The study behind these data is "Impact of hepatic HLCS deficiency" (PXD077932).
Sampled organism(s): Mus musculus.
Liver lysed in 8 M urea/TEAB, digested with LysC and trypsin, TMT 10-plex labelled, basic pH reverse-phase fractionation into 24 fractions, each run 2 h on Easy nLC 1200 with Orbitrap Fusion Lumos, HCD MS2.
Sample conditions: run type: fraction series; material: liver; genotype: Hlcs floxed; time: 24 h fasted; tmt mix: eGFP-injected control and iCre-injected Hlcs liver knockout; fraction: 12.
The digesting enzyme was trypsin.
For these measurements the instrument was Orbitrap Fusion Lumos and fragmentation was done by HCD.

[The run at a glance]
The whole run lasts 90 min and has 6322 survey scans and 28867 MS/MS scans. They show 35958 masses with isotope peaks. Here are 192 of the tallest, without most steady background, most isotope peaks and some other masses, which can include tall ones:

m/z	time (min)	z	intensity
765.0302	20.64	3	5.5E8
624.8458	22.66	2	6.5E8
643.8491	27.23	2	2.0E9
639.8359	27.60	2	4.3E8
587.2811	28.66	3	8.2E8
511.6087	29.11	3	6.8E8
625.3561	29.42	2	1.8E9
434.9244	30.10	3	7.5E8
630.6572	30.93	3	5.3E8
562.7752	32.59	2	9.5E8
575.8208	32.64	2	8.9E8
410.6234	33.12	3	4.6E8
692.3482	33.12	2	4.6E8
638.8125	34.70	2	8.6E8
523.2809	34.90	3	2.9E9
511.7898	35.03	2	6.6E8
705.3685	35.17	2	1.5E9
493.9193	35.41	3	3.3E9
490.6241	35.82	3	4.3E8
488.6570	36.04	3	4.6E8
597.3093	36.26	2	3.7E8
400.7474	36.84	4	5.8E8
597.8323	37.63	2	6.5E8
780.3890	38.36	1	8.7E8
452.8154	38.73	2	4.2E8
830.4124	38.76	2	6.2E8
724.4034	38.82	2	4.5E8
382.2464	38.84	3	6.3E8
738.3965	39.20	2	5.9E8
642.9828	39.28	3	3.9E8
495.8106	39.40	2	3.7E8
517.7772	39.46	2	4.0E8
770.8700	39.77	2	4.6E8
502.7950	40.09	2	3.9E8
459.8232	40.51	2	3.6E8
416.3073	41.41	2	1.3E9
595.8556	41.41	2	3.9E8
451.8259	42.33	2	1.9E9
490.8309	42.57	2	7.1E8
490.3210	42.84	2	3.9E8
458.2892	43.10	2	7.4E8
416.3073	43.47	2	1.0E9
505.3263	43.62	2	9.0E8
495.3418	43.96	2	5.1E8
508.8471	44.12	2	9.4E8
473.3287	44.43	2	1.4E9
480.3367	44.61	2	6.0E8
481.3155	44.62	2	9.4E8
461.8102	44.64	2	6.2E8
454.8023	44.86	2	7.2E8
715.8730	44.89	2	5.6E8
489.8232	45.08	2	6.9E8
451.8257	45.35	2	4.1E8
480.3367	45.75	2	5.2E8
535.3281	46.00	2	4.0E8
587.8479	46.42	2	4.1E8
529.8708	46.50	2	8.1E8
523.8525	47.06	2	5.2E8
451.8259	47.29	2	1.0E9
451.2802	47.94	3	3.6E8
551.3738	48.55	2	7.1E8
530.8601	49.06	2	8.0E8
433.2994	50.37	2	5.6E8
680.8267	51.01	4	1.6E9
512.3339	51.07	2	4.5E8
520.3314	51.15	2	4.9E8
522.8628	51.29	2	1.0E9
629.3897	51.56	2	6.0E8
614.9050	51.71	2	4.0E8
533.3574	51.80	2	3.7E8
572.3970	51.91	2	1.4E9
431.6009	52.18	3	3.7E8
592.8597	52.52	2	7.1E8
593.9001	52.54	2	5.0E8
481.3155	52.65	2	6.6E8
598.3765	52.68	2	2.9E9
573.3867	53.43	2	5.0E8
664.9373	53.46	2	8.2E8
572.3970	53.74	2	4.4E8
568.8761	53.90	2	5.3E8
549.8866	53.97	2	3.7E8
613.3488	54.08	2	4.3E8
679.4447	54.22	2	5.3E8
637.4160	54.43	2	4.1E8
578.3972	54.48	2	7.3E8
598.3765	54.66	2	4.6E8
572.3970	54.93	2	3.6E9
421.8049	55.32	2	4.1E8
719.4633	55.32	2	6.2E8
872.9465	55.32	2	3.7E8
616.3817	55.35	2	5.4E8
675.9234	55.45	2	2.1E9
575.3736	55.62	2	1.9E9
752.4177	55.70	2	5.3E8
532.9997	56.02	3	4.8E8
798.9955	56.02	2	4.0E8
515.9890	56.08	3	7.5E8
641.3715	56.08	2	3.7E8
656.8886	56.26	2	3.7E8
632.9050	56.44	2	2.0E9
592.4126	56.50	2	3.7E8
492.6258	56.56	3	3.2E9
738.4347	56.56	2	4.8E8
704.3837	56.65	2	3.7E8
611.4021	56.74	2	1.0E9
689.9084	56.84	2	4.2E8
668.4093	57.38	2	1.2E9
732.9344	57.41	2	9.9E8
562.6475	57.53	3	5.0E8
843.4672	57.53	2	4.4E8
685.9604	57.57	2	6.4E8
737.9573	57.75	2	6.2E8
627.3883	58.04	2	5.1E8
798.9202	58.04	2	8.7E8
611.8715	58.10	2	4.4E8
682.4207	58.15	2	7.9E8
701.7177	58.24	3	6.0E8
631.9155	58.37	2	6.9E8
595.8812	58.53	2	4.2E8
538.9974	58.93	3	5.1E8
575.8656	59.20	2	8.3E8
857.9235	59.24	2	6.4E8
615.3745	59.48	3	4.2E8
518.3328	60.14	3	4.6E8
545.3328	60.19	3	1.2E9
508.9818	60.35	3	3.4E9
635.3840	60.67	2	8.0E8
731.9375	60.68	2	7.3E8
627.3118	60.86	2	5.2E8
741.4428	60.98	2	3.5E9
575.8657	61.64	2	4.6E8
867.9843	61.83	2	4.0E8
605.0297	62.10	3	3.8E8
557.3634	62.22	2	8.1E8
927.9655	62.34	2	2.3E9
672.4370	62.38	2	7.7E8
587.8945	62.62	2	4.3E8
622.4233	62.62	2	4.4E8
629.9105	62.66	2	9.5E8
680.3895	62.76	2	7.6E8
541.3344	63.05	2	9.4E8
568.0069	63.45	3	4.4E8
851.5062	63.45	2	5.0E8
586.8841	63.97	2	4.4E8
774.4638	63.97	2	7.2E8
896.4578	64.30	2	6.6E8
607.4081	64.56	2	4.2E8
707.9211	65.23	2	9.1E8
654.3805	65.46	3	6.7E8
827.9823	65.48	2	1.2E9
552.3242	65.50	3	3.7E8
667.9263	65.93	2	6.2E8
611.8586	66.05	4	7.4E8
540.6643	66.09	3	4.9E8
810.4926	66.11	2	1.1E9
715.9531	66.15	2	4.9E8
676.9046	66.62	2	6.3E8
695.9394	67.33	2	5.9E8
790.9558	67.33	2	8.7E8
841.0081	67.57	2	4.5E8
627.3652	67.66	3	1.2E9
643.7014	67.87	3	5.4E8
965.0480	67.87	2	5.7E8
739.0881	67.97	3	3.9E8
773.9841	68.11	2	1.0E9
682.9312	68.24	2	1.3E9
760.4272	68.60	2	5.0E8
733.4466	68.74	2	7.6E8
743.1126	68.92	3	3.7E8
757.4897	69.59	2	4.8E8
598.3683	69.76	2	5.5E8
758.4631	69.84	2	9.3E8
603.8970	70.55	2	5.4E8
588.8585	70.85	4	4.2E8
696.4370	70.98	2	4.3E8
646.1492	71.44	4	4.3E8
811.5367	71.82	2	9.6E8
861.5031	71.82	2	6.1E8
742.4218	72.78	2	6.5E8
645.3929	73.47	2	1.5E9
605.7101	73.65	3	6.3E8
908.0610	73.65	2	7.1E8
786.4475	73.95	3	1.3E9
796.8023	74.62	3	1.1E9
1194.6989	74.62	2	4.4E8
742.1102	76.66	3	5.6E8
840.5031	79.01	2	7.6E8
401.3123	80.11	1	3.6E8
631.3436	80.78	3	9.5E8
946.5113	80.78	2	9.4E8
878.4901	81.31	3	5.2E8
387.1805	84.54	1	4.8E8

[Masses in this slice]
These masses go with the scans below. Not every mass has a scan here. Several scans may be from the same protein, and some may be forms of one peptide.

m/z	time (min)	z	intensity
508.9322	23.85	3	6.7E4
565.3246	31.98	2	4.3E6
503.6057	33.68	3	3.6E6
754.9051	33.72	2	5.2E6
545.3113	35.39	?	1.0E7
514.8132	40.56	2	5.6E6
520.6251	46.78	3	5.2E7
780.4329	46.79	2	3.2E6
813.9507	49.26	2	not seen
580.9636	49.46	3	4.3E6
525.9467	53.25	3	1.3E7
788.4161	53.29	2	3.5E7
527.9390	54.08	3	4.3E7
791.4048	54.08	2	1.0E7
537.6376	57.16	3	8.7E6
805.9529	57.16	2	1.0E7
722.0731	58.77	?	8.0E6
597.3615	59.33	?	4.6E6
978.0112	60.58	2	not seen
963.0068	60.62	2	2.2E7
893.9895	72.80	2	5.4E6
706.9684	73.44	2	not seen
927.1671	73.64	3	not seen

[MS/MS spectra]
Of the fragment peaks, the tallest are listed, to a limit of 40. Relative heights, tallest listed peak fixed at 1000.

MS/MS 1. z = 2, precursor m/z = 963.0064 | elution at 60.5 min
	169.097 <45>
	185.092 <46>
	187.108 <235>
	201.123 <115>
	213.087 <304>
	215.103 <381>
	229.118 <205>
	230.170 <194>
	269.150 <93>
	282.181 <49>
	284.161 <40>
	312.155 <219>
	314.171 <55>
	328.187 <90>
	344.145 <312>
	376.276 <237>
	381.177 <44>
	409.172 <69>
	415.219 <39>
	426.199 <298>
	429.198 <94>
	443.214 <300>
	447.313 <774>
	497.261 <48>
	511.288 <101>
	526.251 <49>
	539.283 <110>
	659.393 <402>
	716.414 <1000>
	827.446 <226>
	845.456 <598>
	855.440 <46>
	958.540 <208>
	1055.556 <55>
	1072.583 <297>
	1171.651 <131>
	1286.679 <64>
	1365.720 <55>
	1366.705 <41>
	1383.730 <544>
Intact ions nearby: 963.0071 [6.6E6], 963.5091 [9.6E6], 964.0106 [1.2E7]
Fragment assignments: 376.276 = y1, 447.313 = y2, 659.393 = y4, 716.414 = y5, 845.456 = y6, 958.540 = y7, 1072.583 = y8, 1171.651 = y9, 1286.679 = y10, 1383.730 = y11, 215.103 = b2, 328.187 = b3, 443.214 = b4, 827.446 = y6-H2O, 1055.556 = y8-NH3, 1365.720 = y11-H2O, 1366.705 = y11-NH3, 187.108 = a2, 415.219 = a4, 185.092 = internal PD-CO, 201.123 = internal DI-CO, 213.087 = internal PD, 229.118 = internal DI, 312.155 = internal DVP, 344.145 = internal DID, 426.199 = internal PDVN, 539.283 = internal PDVNI, 230.170 = tag ion
Candidates, best first:
* VDIDVPDVNIEGPDAK(tmt) - 0.99

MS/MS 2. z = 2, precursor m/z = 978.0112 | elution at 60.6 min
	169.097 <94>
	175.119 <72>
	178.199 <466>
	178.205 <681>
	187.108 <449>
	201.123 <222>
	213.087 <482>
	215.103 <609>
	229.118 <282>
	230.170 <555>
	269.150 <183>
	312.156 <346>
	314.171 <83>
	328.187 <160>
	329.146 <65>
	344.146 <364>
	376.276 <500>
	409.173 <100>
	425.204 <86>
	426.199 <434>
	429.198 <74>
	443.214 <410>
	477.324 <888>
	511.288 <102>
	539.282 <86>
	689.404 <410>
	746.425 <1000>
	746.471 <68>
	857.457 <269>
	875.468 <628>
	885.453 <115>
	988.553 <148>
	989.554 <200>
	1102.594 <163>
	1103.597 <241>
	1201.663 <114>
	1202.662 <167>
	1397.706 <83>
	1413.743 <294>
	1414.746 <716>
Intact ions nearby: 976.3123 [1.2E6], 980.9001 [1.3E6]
Fragment assignments: 376.276 = y1, 477.324 = y2, 689.404 = y4, 746.425 = y5, 875.468 = y6, 988.553 = y7, 1102.594 = y8, 1201.663 = y9, 1413.743 = y11, 215.103 = b2, 328.187 = b3, 443.214 = b4, 857.457 = y6-H2O, 425.204 = b4-H2O, 187.108 = a2, 201.123 = internal DI-CO, 213.087 = internal PD, 229.118 = internal DI, 312.156 = internal DVP, 329.146 = internal DVN, 344.146 = internal DID, 426.199 = internal PDVN, 539.282 = internal PDVNI, 230.170 = tag ion, 1202.662 = y9 M+1
Candidates, best first:
* VDIDVPDVNIEGPDTK(tmt) - 0.99

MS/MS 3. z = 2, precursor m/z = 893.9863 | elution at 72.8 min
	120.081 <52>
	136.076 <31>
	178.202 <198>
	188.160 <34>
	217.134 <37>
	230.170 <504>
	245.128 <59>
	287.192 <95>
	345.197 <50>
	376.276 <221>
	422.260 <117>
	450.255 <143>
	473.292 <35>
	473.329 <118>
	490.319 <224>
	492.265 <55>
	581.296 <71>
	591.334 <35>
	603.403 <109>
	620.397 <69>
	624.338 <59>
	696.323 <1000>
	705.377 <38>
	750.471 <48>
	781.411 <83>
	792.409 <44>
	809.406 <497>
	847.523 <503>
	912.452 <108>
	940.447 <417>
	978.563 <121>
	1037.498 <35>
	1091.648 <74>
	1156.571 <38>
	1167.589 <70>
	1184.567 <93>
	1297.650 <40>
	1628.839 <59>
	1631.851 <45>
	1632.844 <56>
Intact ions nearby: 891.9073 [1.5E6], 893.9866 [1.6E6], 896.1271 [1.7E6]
Fragment assignments: 376.276 = y1, 490.319 = y2, 603.403 = y3, 750.471 = y4, 847.523 = y5, 978.563 = y6, 1091.648 = y7, 287.192 = b1, 450.255 = b2, 581.296 = b3, 696.323 = b4, 809.406 = b5, 940.447 = b6, 1037.498 = b7, 1184.567 = b8, 1297.650 = b9, 473.292 = y2-NH3, 422.260 = a2, 781.411 = a5, 912.452 = a6, 1156.571 = a8, 217.134 = internal PF-CO, 245.128 = internal PF, 120.081 = imm(F), 136.076 = imm(Y), 230.170 = tag ion
Candidates, best first:
* (tmt)-GYMDLMPFINK(tmt) - 0.99

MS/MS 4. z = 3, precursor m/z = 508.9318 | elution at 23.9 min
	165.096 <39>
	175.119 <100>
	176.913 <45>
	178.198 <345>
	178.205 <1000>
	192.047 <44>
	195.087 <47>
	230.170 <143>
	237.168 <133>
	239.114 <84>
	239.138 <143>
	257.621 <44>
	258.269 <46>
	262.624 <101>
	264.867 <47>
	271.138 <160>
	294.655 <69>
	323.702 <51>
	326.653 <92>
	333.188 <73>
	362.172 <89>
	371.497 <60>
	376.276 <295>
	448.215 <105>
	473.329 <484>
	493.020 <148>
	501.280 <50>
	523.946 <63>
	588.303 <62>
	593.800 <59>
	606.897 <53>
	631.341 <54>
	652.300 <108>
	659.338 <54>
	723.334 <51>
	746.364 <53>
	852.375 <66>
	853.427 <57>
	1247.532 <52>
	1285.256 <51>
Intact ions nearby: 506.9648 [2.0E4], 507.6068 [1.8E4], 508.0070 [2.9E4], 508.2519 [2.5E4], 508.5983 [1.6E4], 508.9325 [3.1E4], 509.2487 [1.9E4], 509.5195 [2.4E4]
Fragment assignments: 376.276 = y1, 473.329 = y2, 237.168 = y2²⁺, 501.280 = y7²⁺, 652.300 = b3, 723.334 = b4, 852.375 = b5, 588.303 = b3-CH4SO, 659.338 = b4-CH4SO, 230.170 = tag ion
Candidates, best first:
* (tmt)-M(ox)M(ox)QAEEAPK(tmt) - 0.99

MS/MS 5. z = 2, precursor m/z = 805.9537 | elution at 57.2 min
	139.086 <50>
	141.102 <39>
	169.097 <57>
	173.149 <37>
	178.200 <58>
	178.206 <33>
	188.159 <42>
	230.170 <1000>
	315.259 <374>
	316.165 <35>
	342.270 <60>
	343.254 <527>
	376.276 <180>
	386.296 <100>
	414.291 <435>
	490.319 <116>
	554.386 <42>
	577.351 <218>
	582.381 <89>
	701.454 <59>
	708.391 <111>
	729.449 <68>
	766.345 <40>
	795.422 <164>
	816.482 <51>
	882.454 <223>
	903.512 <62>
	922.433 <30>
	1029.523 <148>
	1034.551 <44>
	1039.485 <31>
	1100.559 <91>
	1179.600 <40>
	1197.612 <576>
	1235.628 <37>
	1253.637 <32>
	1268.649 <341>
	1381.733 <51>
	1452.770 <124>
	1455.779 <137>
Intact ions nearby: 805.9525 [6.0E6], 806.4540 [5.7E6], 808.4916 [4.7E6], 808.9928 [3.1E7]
Fragment assignments: 376.276 = y1, 490.319 = y2, 577.351 = y3, 708.391 = y4, 795.422 = y5, 882.454 = y6, 1029.523 = y7, 1100.559 = y8, 1197.612 = y9, 1268.649 = y10, 343.254 = b1, 414.291 = b2, 582.381 = b4, 729.449 = b5, 816.482 = b6, 903.512 = b7, 1034.551 = b8, 1235.628 = b10, 1179.600 = y9-H2O, 315.259 = a1, 386.296 = a2, 554.386 = a4, 701.454 = a5, 141.102 = internal AP-CO, 169.097 = internal AP, 316.165 = internal PAF, 230.170 = tag ion
Candidates, best first:
* (tmt)-IAPAFSSMSNK(tmt) - 0.99

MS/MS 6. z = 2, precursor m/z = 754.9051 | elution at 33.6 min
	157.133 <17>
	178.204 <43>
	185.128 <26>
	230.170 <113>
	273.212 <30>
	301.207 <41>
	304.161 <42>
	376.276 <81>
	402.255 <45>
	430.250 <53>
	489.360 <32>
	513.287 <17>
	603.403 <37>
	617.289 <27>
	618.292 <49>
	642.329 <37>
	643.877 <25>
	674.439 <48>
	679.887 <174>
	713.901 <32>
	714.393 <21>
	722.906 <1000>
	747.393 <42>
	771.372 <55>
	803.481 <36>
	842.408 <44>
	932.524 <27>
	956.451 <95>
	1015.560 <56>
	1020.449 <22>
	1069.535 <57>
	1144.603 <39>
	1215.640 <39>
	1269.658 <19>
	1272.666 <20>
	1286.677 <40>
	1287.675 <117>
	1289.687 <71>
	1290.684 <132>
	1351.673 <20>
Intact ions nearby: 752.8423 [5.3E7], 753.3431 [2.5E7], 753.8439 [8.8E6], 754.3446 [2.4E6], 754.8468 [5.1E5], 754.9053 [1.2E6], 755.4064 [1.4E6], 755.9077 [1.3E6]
Fragment assignments: 376.276 = y1, 489.360 = y2, 603.403 = y3, 674.439 = y4, 803.481 = y5, 932.524 = y6, 301.207 = b1, 430.250 = b2, 1020.449 = b7, 1015.560 = y7-CH4SO, 1144.603 = y8-CH4SO, 513.287 = b3-CH4SO, 642.329 = b4-CH4SO, 771.372 = b5-CH4SO, 842.408 = b6-CH4SO, 956.451 = b7-CH4SO, 1069.535 = b8-CH4SO, 273.212 = a1, 402.255 = a2, 722.906 = prec-CH4SO²⁺, 230.170 = tag ion
Candidates, best first:
* (tmt)-AEM(ox)EEANIK(tmt) - 0.99

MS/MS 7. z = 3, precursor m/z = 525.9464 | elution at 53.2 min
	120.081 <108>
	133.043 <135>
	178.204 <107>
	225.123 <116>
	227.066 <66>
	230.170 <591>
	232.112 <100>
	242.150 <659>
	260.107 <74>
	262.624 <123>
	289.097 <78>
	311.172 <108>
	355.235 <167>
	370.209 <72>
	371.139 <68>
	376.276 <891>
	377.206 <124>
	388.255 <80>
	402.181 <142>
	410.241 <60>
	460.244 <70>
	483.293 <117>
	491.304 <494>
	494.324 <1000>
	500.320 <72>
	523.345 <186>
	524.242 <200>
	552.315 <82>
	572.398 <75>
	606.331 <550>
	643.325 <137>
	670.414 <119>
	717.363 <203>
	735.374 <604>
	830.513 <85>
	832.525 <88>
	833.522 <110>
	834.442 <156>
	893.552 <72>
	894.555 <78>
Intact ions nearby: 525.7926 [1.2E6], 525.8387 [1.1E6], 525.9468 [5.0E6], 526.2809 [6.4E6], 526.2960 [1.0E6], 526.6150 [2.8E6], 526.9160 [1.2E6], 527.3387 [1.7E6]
Fragment assignments: 376.276 = y1, 491.304 = y2, 606.331 = y3, 735.374 = y4, 834.442 = y5, 242.150 = b2, 355.235 = b3, 483.293 = b4, 643.325 = b5, 717.363 = y4-H2O, 225.123 = b2-NH3, 232.112 = internal C(cam)V-CO, 260.107 = internal C(cam)V, 289.097 = internal QC(cam), 370.209 = internal QIQ, 402.181 = internal IQC(cam), 133.043 = imm(C(cam)), 230.170 = tag ion
Candidates, best first:
* LQIQC(cam)VVEDDK(tmt) - 0.99

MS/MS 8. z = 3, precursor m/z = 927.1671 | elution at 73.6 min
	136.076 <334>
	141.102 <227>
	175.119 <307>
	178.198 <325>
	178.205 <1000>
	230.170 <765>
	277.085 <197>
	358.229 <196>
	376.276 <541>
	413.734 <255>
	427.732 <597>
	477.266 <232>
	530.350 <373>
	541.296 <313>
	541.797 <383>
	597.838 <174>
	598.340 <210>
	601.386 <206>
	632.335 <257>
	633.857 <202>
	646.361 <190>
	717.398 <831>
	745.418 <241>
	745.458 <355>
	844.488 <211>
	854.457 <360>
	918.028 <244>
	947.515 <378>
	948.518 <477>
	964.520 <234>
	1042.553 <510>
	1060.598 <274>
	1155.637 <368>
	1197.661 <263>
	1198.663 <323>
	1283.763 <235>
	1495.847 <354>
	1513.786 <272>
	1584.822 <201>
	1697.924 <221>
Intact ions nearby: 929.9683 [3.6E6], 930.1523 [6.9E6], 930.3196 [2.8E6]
Fragment assignments: 175.119 = y1, 745.458 = y7, 947.515 = y9, 1060.598 = y10, 1197.661 = y11, 646.361 = b4, 717.398 = b5, 854.457 = b6, 427.732 = b6²⁺, 477.266 = b7²⁺, 541.296 = b8²⁺, 597.838 = b9²⁺, 230.170 = tag ion, 541.797 = b8²⁺ M+1, 598.340 = b9²⁺ M+1, 948.518 = y9 M+1, 1198.663 = y11 M+1
Candidates, best first:
* (tmt)-TVESAHVQLAWEHISDLASSVLR selected as M+2 - 0.99

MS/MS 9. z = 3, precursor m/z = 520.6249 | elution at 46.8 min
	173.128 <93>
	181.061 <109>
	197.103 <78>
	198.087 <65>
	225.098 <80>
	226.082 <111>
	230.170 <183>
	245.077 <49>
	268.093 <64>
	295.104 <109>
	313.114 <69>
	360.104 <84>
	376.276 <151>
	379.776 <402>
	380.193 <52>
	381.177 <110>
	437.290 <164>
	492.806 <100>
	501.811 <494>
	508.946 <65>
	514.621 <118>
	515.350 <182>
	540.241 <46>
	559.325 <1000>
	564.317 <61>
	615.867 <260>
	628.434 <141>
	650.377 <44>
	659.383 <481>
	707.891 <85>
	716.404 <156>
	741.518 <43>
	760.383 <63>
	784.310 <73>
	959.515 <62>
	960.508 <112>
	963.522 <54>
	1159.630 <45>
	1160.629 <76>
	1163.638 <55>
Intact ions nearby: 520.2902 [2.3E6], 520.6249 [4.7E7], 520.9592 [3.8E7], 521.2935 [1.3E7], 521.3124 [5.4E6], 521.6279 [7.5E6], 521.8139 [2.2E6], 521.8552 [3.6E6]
Fragment assignments: 376.276 = y1, 379.776 = y4²⁺, 437.290 = y5²⁺, 501.811 = y6²⁺, 559.325 = y7²⁺, 615.867 = y8²⁺, 659.383 = y9²⁺, 716.404 = y10²⁺, 515.350 = y2-NH3, 628.434 = y3-NH3, 741.518 = y4-NH3, 492.806 = y6-H2O²⁺, 650.377 = y9-H2O²⁺, 707.891 = y10-NH3²⁺, 225.098 = b2-H2O, 226.082 = b2-NH3, 313.114 = b3-NH3, 540.241 = b5-H2O, 784.310 = b7-H2O, 514.621 = prec-H2O³⁺, 245.077 = internal DE, 360.104 = internal DED, 230.170 = tag ion
Candidates, best first:
* QNSLDEDLIRK(tmt) - 0.99

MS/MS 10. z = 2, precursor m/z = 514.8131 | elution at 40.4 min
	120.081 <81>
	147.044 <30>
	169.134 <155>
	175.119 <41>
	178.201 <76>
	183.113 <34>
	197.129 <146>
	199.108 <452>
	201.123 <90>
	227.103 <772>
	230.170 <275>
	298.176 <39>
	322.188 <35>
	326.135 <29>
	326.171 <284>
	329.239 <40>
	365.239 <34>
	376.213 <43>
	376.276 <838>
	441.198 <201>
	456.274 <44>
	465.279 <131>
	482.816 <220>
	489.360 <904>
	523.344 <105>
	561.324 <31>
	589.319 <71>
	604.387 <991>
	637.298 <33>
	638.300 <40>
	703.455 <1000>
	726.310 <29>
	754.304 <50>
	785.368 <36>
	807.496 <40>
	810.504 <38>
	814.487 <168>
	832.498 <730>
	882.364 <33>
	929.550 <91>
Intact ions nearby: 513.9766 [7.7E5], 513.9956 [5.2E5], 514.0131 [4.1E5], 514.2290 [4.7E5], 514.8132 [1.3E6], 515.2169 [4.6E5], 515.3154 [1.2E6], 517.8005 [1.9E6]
Fragment assignments: 376.276 = y1, 489.360 = y2, 604.387 = y3, 703.455 = y4, 832.498 = y5, 929.550 = y6, 465.279 = y6²⁺, 197.129 = b2, 326.171 = b3, 814.487 = y5-H2O, 456.274 = y6-H2O²⁺, 169.134 = a2, 298.176 = a3, 199.108 = internal PE-CO, 227.103 = internal PE, 441.198 = internal PEVD, 230.170 = tag ion
Candidates, best first:
* VPEVDIK(tmt) - 0.99

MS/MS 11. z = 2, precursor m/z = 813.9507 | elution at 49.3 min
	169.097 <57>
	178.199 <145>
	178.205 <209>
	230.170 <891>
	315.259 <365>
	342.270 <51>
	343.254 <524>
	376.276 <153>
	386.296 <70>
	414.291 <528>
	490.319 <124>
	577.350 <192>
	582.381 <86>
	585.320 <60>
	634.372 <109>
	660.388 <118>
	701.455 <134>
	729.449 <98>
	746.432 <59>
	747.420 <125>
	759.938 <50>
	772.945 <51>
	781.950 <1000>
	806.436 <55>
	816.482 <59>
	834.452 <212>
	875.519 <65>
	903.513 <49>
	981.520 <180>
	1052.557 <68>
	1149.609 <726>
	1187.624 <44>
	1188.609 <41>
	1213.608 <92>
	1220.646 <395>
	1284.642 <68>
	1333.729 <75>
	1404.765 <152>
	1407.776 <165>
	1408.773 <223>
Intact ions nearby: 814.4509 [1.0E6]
Against scan 5, this peptide measures about 15.99 Da heavier. Shared peaks include scan 5's b2, b4, b5, b6, b7, y1, y2 and y3. Shifted by that mass: scan 5's y9 to 1213.608, y10 to 1284.642.
Fragment assignments: 376.276 = y1, 490.319 = y2, 577.350 = y3, 1213.608 = y9, 1284.642 = y10, 343.254 = b1, 414.291 = b2, 582.381 = b4, 729.449 = b5, 816.482 = b6, 903.513 = b7, 660.388 = y4-CH4SO, 747.420 = y5-CH4SO, 834.452 = y6-CH4SO, 981.520 = y7-CH4SO, 1052.557 = y8-CH4SO, 1149.609 = y9-CH4SO, 1220.646 = y10-CH4SO, 1187.624 = b10-CH4SO, 315.259 = a1, 386.296 = a2, 701.455 = a5, 875.519 = a7, 781.950 = prec-CH4SO²⁺, 230.170 = tag ion
Candidates, best first:
* (tmt)-IAPAFSSM(ox)SNK(tmt) - 0.99

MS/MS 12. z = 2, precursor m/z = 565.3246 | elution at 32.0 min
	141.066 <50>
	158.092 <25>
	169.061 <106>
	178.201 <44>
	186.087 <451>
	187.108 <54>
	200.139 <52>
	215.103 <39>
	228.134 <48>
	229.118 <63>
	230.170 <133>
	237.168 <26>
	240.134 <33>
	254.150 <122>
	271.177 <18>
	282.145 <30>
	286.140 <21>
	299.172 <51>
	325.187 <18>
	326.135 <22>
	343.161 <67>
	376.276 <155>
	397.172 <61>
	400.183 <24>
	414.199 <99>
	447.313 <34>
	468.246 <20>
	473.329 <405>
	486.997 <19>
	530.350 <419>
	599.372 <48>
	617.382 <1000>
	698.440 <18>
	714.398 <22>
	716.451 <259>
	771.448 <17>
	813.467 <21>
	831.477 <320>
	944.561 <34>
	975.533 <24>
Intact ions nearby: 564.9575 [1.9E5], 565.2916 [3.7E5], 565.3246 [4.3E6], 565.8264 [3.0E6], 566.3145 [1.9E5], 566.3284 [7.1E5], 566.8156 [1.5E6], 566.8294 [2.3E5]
Fragment assignments: 376.276 = y1, 473.329 = y2, 530.350 = y3, 617.382 = y4, 716.451 = y5, 831.477 = y6, 944.561 = y7, 186.087 = b2, 299.172 = b3, 414.199 = b4, 599.372 = y4-H2O, 698.440 = y5-H2O, 813.467 = y6-H2O, 169.061 = b2-NH3, 282.145 = b3-NH3, 397.172 = b4-NH3, 158.092 = a2, 271.177 = a3, 187.108 = internal VS, 200.139 = internal NI-CO, 215.103 = internal DV, 228.134 = internal NI, 229.118 = internal ID, 343.161 = internal NID, 230.170 = tag ion
Candidates, best first:
* ANIDVSGPK(tmt) - 0.99

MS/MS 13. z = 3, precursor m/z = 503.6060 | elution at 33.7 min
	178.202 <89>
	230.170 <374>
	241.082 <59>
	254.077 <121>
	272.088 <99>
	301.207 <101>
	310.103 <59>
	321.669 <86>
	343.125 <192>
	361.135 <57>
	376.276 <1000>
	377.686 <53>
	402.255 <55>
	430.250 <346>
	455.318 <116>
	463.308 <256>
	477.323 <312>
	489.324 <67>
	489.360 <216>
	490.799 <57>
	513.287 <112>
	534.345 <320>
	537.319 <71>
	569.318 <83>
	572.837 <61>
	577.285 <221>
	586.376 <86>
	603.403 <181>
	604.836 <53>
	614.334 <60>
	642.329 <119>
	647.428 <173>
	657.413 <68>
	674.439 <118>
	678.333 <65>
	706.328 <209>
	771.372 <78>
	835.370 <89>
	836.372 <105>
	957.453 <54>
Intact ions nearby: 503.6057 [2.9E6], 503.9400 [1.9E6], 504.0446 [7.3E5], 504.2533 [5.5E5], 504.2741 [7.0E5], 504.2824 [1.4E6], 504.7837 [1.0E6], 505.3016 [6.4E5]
The same neutral mass as scan 6, at another charge and at about the same time. Shared peaks include scan 6's b1, b2, y1, y2, y3 and y4.
Fragment assignments: 376.276 = y1, 489.360 = y2, 603.403 = y3, 674.439 = y4, 301.207 = b1, 430.250 = b2, 577.285 = b3, 706.328 = b4, 835.370 = b5, 586.376 = y3-NH3, 657.413 = y4-NH3, 513.287 = b3-CH4SO, 642.329 = b4-CH4SO, 771.372 = b5-CH4SO, 402.255 = a2, 678.333 = a4, 230.170 = tag ion
Candidates, best first:
* (tmt)-AEM(ox)EEANIK(tmt) - 0.99

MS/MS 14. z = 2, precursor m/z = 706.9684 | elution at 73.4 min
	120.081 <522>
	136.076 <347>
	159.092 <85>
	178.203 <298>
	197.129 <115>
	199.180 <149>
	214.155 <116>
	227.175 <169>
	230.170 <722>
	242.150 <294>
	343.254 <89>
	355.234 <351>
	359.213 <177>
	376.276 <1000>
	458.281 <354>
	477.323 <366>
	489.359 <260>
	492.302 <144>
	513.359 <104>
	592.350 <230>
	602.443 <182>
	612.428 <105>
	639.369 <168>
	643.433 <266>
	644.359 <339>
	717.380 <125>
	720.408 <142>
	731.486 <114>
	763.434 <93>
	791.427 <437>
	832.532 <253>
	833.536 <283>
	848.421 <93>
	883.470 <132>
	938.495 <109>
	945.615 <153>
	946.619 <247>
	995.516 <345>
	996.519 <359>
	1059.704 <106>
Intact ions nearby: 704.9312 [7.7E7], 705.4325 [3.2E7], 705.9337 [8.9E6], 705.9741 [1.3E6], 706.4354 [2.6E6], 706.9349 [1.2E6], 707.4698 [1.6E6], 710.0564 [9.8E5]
Fragment assignments: 376.276 = y1, 489.359 = y2, 602.443 = y3, 731.486 = y4, 832.532 = y5, 945.615 = y6, 227.175 = b2, 355.234 = b3, 199.180 = a2, 230.170 = tag ion
Candidates, best first:
* ILQIITELIK(tmt) - 0.99

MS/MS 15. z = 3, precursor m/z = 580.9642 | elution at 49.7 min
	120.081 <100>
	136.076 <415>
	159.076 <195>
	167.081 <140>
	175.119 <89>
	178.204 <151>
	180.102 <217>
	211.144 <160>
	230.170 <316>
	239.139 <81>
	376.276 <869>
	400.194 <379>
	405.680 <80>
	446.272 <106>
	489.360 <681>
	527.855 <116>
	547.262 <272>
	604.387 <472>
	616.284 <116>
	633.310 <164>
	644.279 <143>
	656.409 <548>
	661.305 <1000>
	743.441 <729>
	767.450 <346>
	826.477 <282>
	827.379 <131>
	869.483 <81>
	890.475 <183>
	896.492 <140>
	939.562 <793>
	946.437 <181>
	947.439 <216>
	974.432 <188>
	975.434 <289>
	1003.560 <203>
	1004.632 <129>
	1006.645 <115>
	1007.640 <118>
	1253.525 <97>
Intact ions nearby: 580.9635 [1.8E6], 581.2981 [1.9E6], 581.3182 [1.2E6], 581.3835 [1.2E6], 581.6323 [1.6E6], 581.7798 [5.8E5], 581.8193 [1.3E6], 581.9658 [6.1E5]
Fragment assignments: 376.276 = y1, 489.360 = y2, 604.387 = y3, 767.450 = y4, 896.492 = y5, 400.194 = b3, 547.262 = b4, 661.305 = b5, 974.432 = b8, 644.279 = b5-NH3, 827.379 = b7-H2O, 633.310 = a5, 946.437 = a8, 120.081 = imm(F), 136.076 = imm(Y), 230.170 = tag ion, 947.439 = a8 M+1
Candidates, best first:
* RQDFNPSEYDLK(tmt) - 0.99

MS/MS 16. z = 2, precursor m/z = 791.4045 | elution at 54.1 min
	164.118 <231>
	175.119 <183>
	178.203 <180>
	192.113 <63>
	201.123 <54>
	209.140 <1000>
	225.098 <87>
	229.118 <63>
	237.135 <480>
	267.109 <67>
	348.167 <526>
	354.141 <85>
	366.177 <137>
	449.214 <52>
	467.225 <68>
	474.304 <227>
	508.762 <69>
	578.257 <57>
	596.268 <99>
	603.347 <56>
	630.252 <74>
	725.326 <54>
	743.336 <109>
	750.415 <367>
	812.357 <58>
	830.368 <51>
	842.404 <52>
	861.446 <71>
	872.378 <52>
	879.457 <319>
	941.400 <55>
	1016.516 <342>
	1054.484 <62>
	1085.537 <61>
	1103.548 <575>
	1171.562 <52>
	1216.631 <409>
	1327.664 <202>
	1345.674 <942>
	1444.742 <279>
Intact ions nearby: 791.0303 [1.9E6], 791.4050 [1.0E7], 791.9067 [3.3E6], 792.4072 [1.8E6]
Fragment assignments: 175.119 = y1, 474.304 = y4, 603.347 = y5, 750.415 = y6, 879.457 = y7, 1016.516 = y8, 508.762 = y8²⁺, 1103.548 = y9, 1216.631 = y10, 1345.674 = y11, 1444.742 = y12, 237.135 = b2, 366.177 = b3, 861.446 = y7-H2O, 1085.537 = y9-H2O, 1327.664 = y11-H2O, 348.167 = b3-H2O, 209.140 = a2, 201.123 = internal LS, 225.098 = internal SH, 229.118 = internal VE, 267.109 = internal HE, 354.141 = internal SHE, 467.225 = internal ELSH
Candidates, best first:
* HVELSHEFESLVR - 0.99

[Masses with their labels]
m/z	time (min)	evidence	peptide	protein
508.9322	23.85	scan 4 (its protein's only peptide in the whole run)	(tmt)-M(ox)M(ox)QAEEAPK(tmt)	Atp2c1 (rests on one peptide)
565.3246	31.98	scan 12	ANIDVSGPK(tmt)	Ahnak
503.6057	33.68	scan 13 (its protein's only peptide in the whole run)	(tmt)-AEM(ox)EEANIK(tmt)	Dhrs7b (rests on one peptide)
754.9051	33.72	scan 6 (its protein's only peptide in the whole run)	(tmt)-AEM(ox)EEANIK(tmt)	Dhrs7b (rests on one peptide)
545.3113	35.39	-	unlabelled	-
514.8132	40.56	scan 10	VPEVDIK(tmt)	Ahnak
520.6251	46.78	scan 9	QNSLDEDLIRK(tmt)	Uba1
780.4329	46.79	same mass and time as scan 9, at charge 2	QNSLDEDLIRK(tmt)	Uba1
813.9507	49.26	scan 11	(tmt)-IAPAFSSM(ox)SNK(tmt)	Txnl1
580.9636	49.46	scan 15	RQDFNPSEYDLK(tmt)	Aspscr1
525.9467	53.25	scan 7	LQIQC(cam)VVEDDK(tmt)	Eef1d (or a close relative)
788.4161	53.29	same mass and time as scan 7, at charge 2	LQIQC(cam)VVEDDK(tmt)	Eef1d (or a close relative)
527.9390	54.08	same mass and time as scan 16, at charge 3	HVELSHEFESLVR	Ddc
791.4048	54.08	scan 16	HVELSHEFESLVR	Ddc
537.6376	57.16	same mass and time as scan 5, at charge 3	(tmt)-IAPAFSSMSNK(tmt)	Txnl1
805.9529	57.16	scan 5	(tmt)-IAPAFSSMSNK(tmt)	Txnl1
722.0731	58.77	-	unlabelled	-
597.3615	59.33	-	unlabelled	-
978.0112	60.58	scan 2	VDIDVPDVNIEGPDTK(tmt)	Ahnak
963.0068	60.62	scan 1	VDIDVPDVNIEGPDAK(tmt)	Ahnak
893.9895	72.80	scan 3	(tmt)-GYMDLMPFINK(tmt)	Txnl1
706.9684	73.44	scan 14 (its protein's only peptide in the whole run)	ILQIITELIK(tmt)	Dhx29 (rests on one peptide)
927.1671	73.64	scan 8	(tmt)-TVESAHVQLAWEHISDLASSVLR selected as M+2	Ddc

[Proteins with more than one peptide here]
- Scans 1, 2, 10 and 12: 4 peptides of AHNAK nucleoprotein (Ahnak, E9Q616). These scans cover residues 1287-1302, 1530-1554 and 2596-2602 of its 5656 residues.
- Scans 3, 5 and 11: 2 peptides of Thioredoxin-like protein 1 (Txnl1, Q8CDN6). These scans cover residues 40-50 and 122-132 of its 289 residues.
- Scans 8 and 16: 2 peptides of Aromatic-L-amino-acid decarboxylase (Ddc, O88533). These scans cover residues 381-393 and 454-476 of its 480 residues.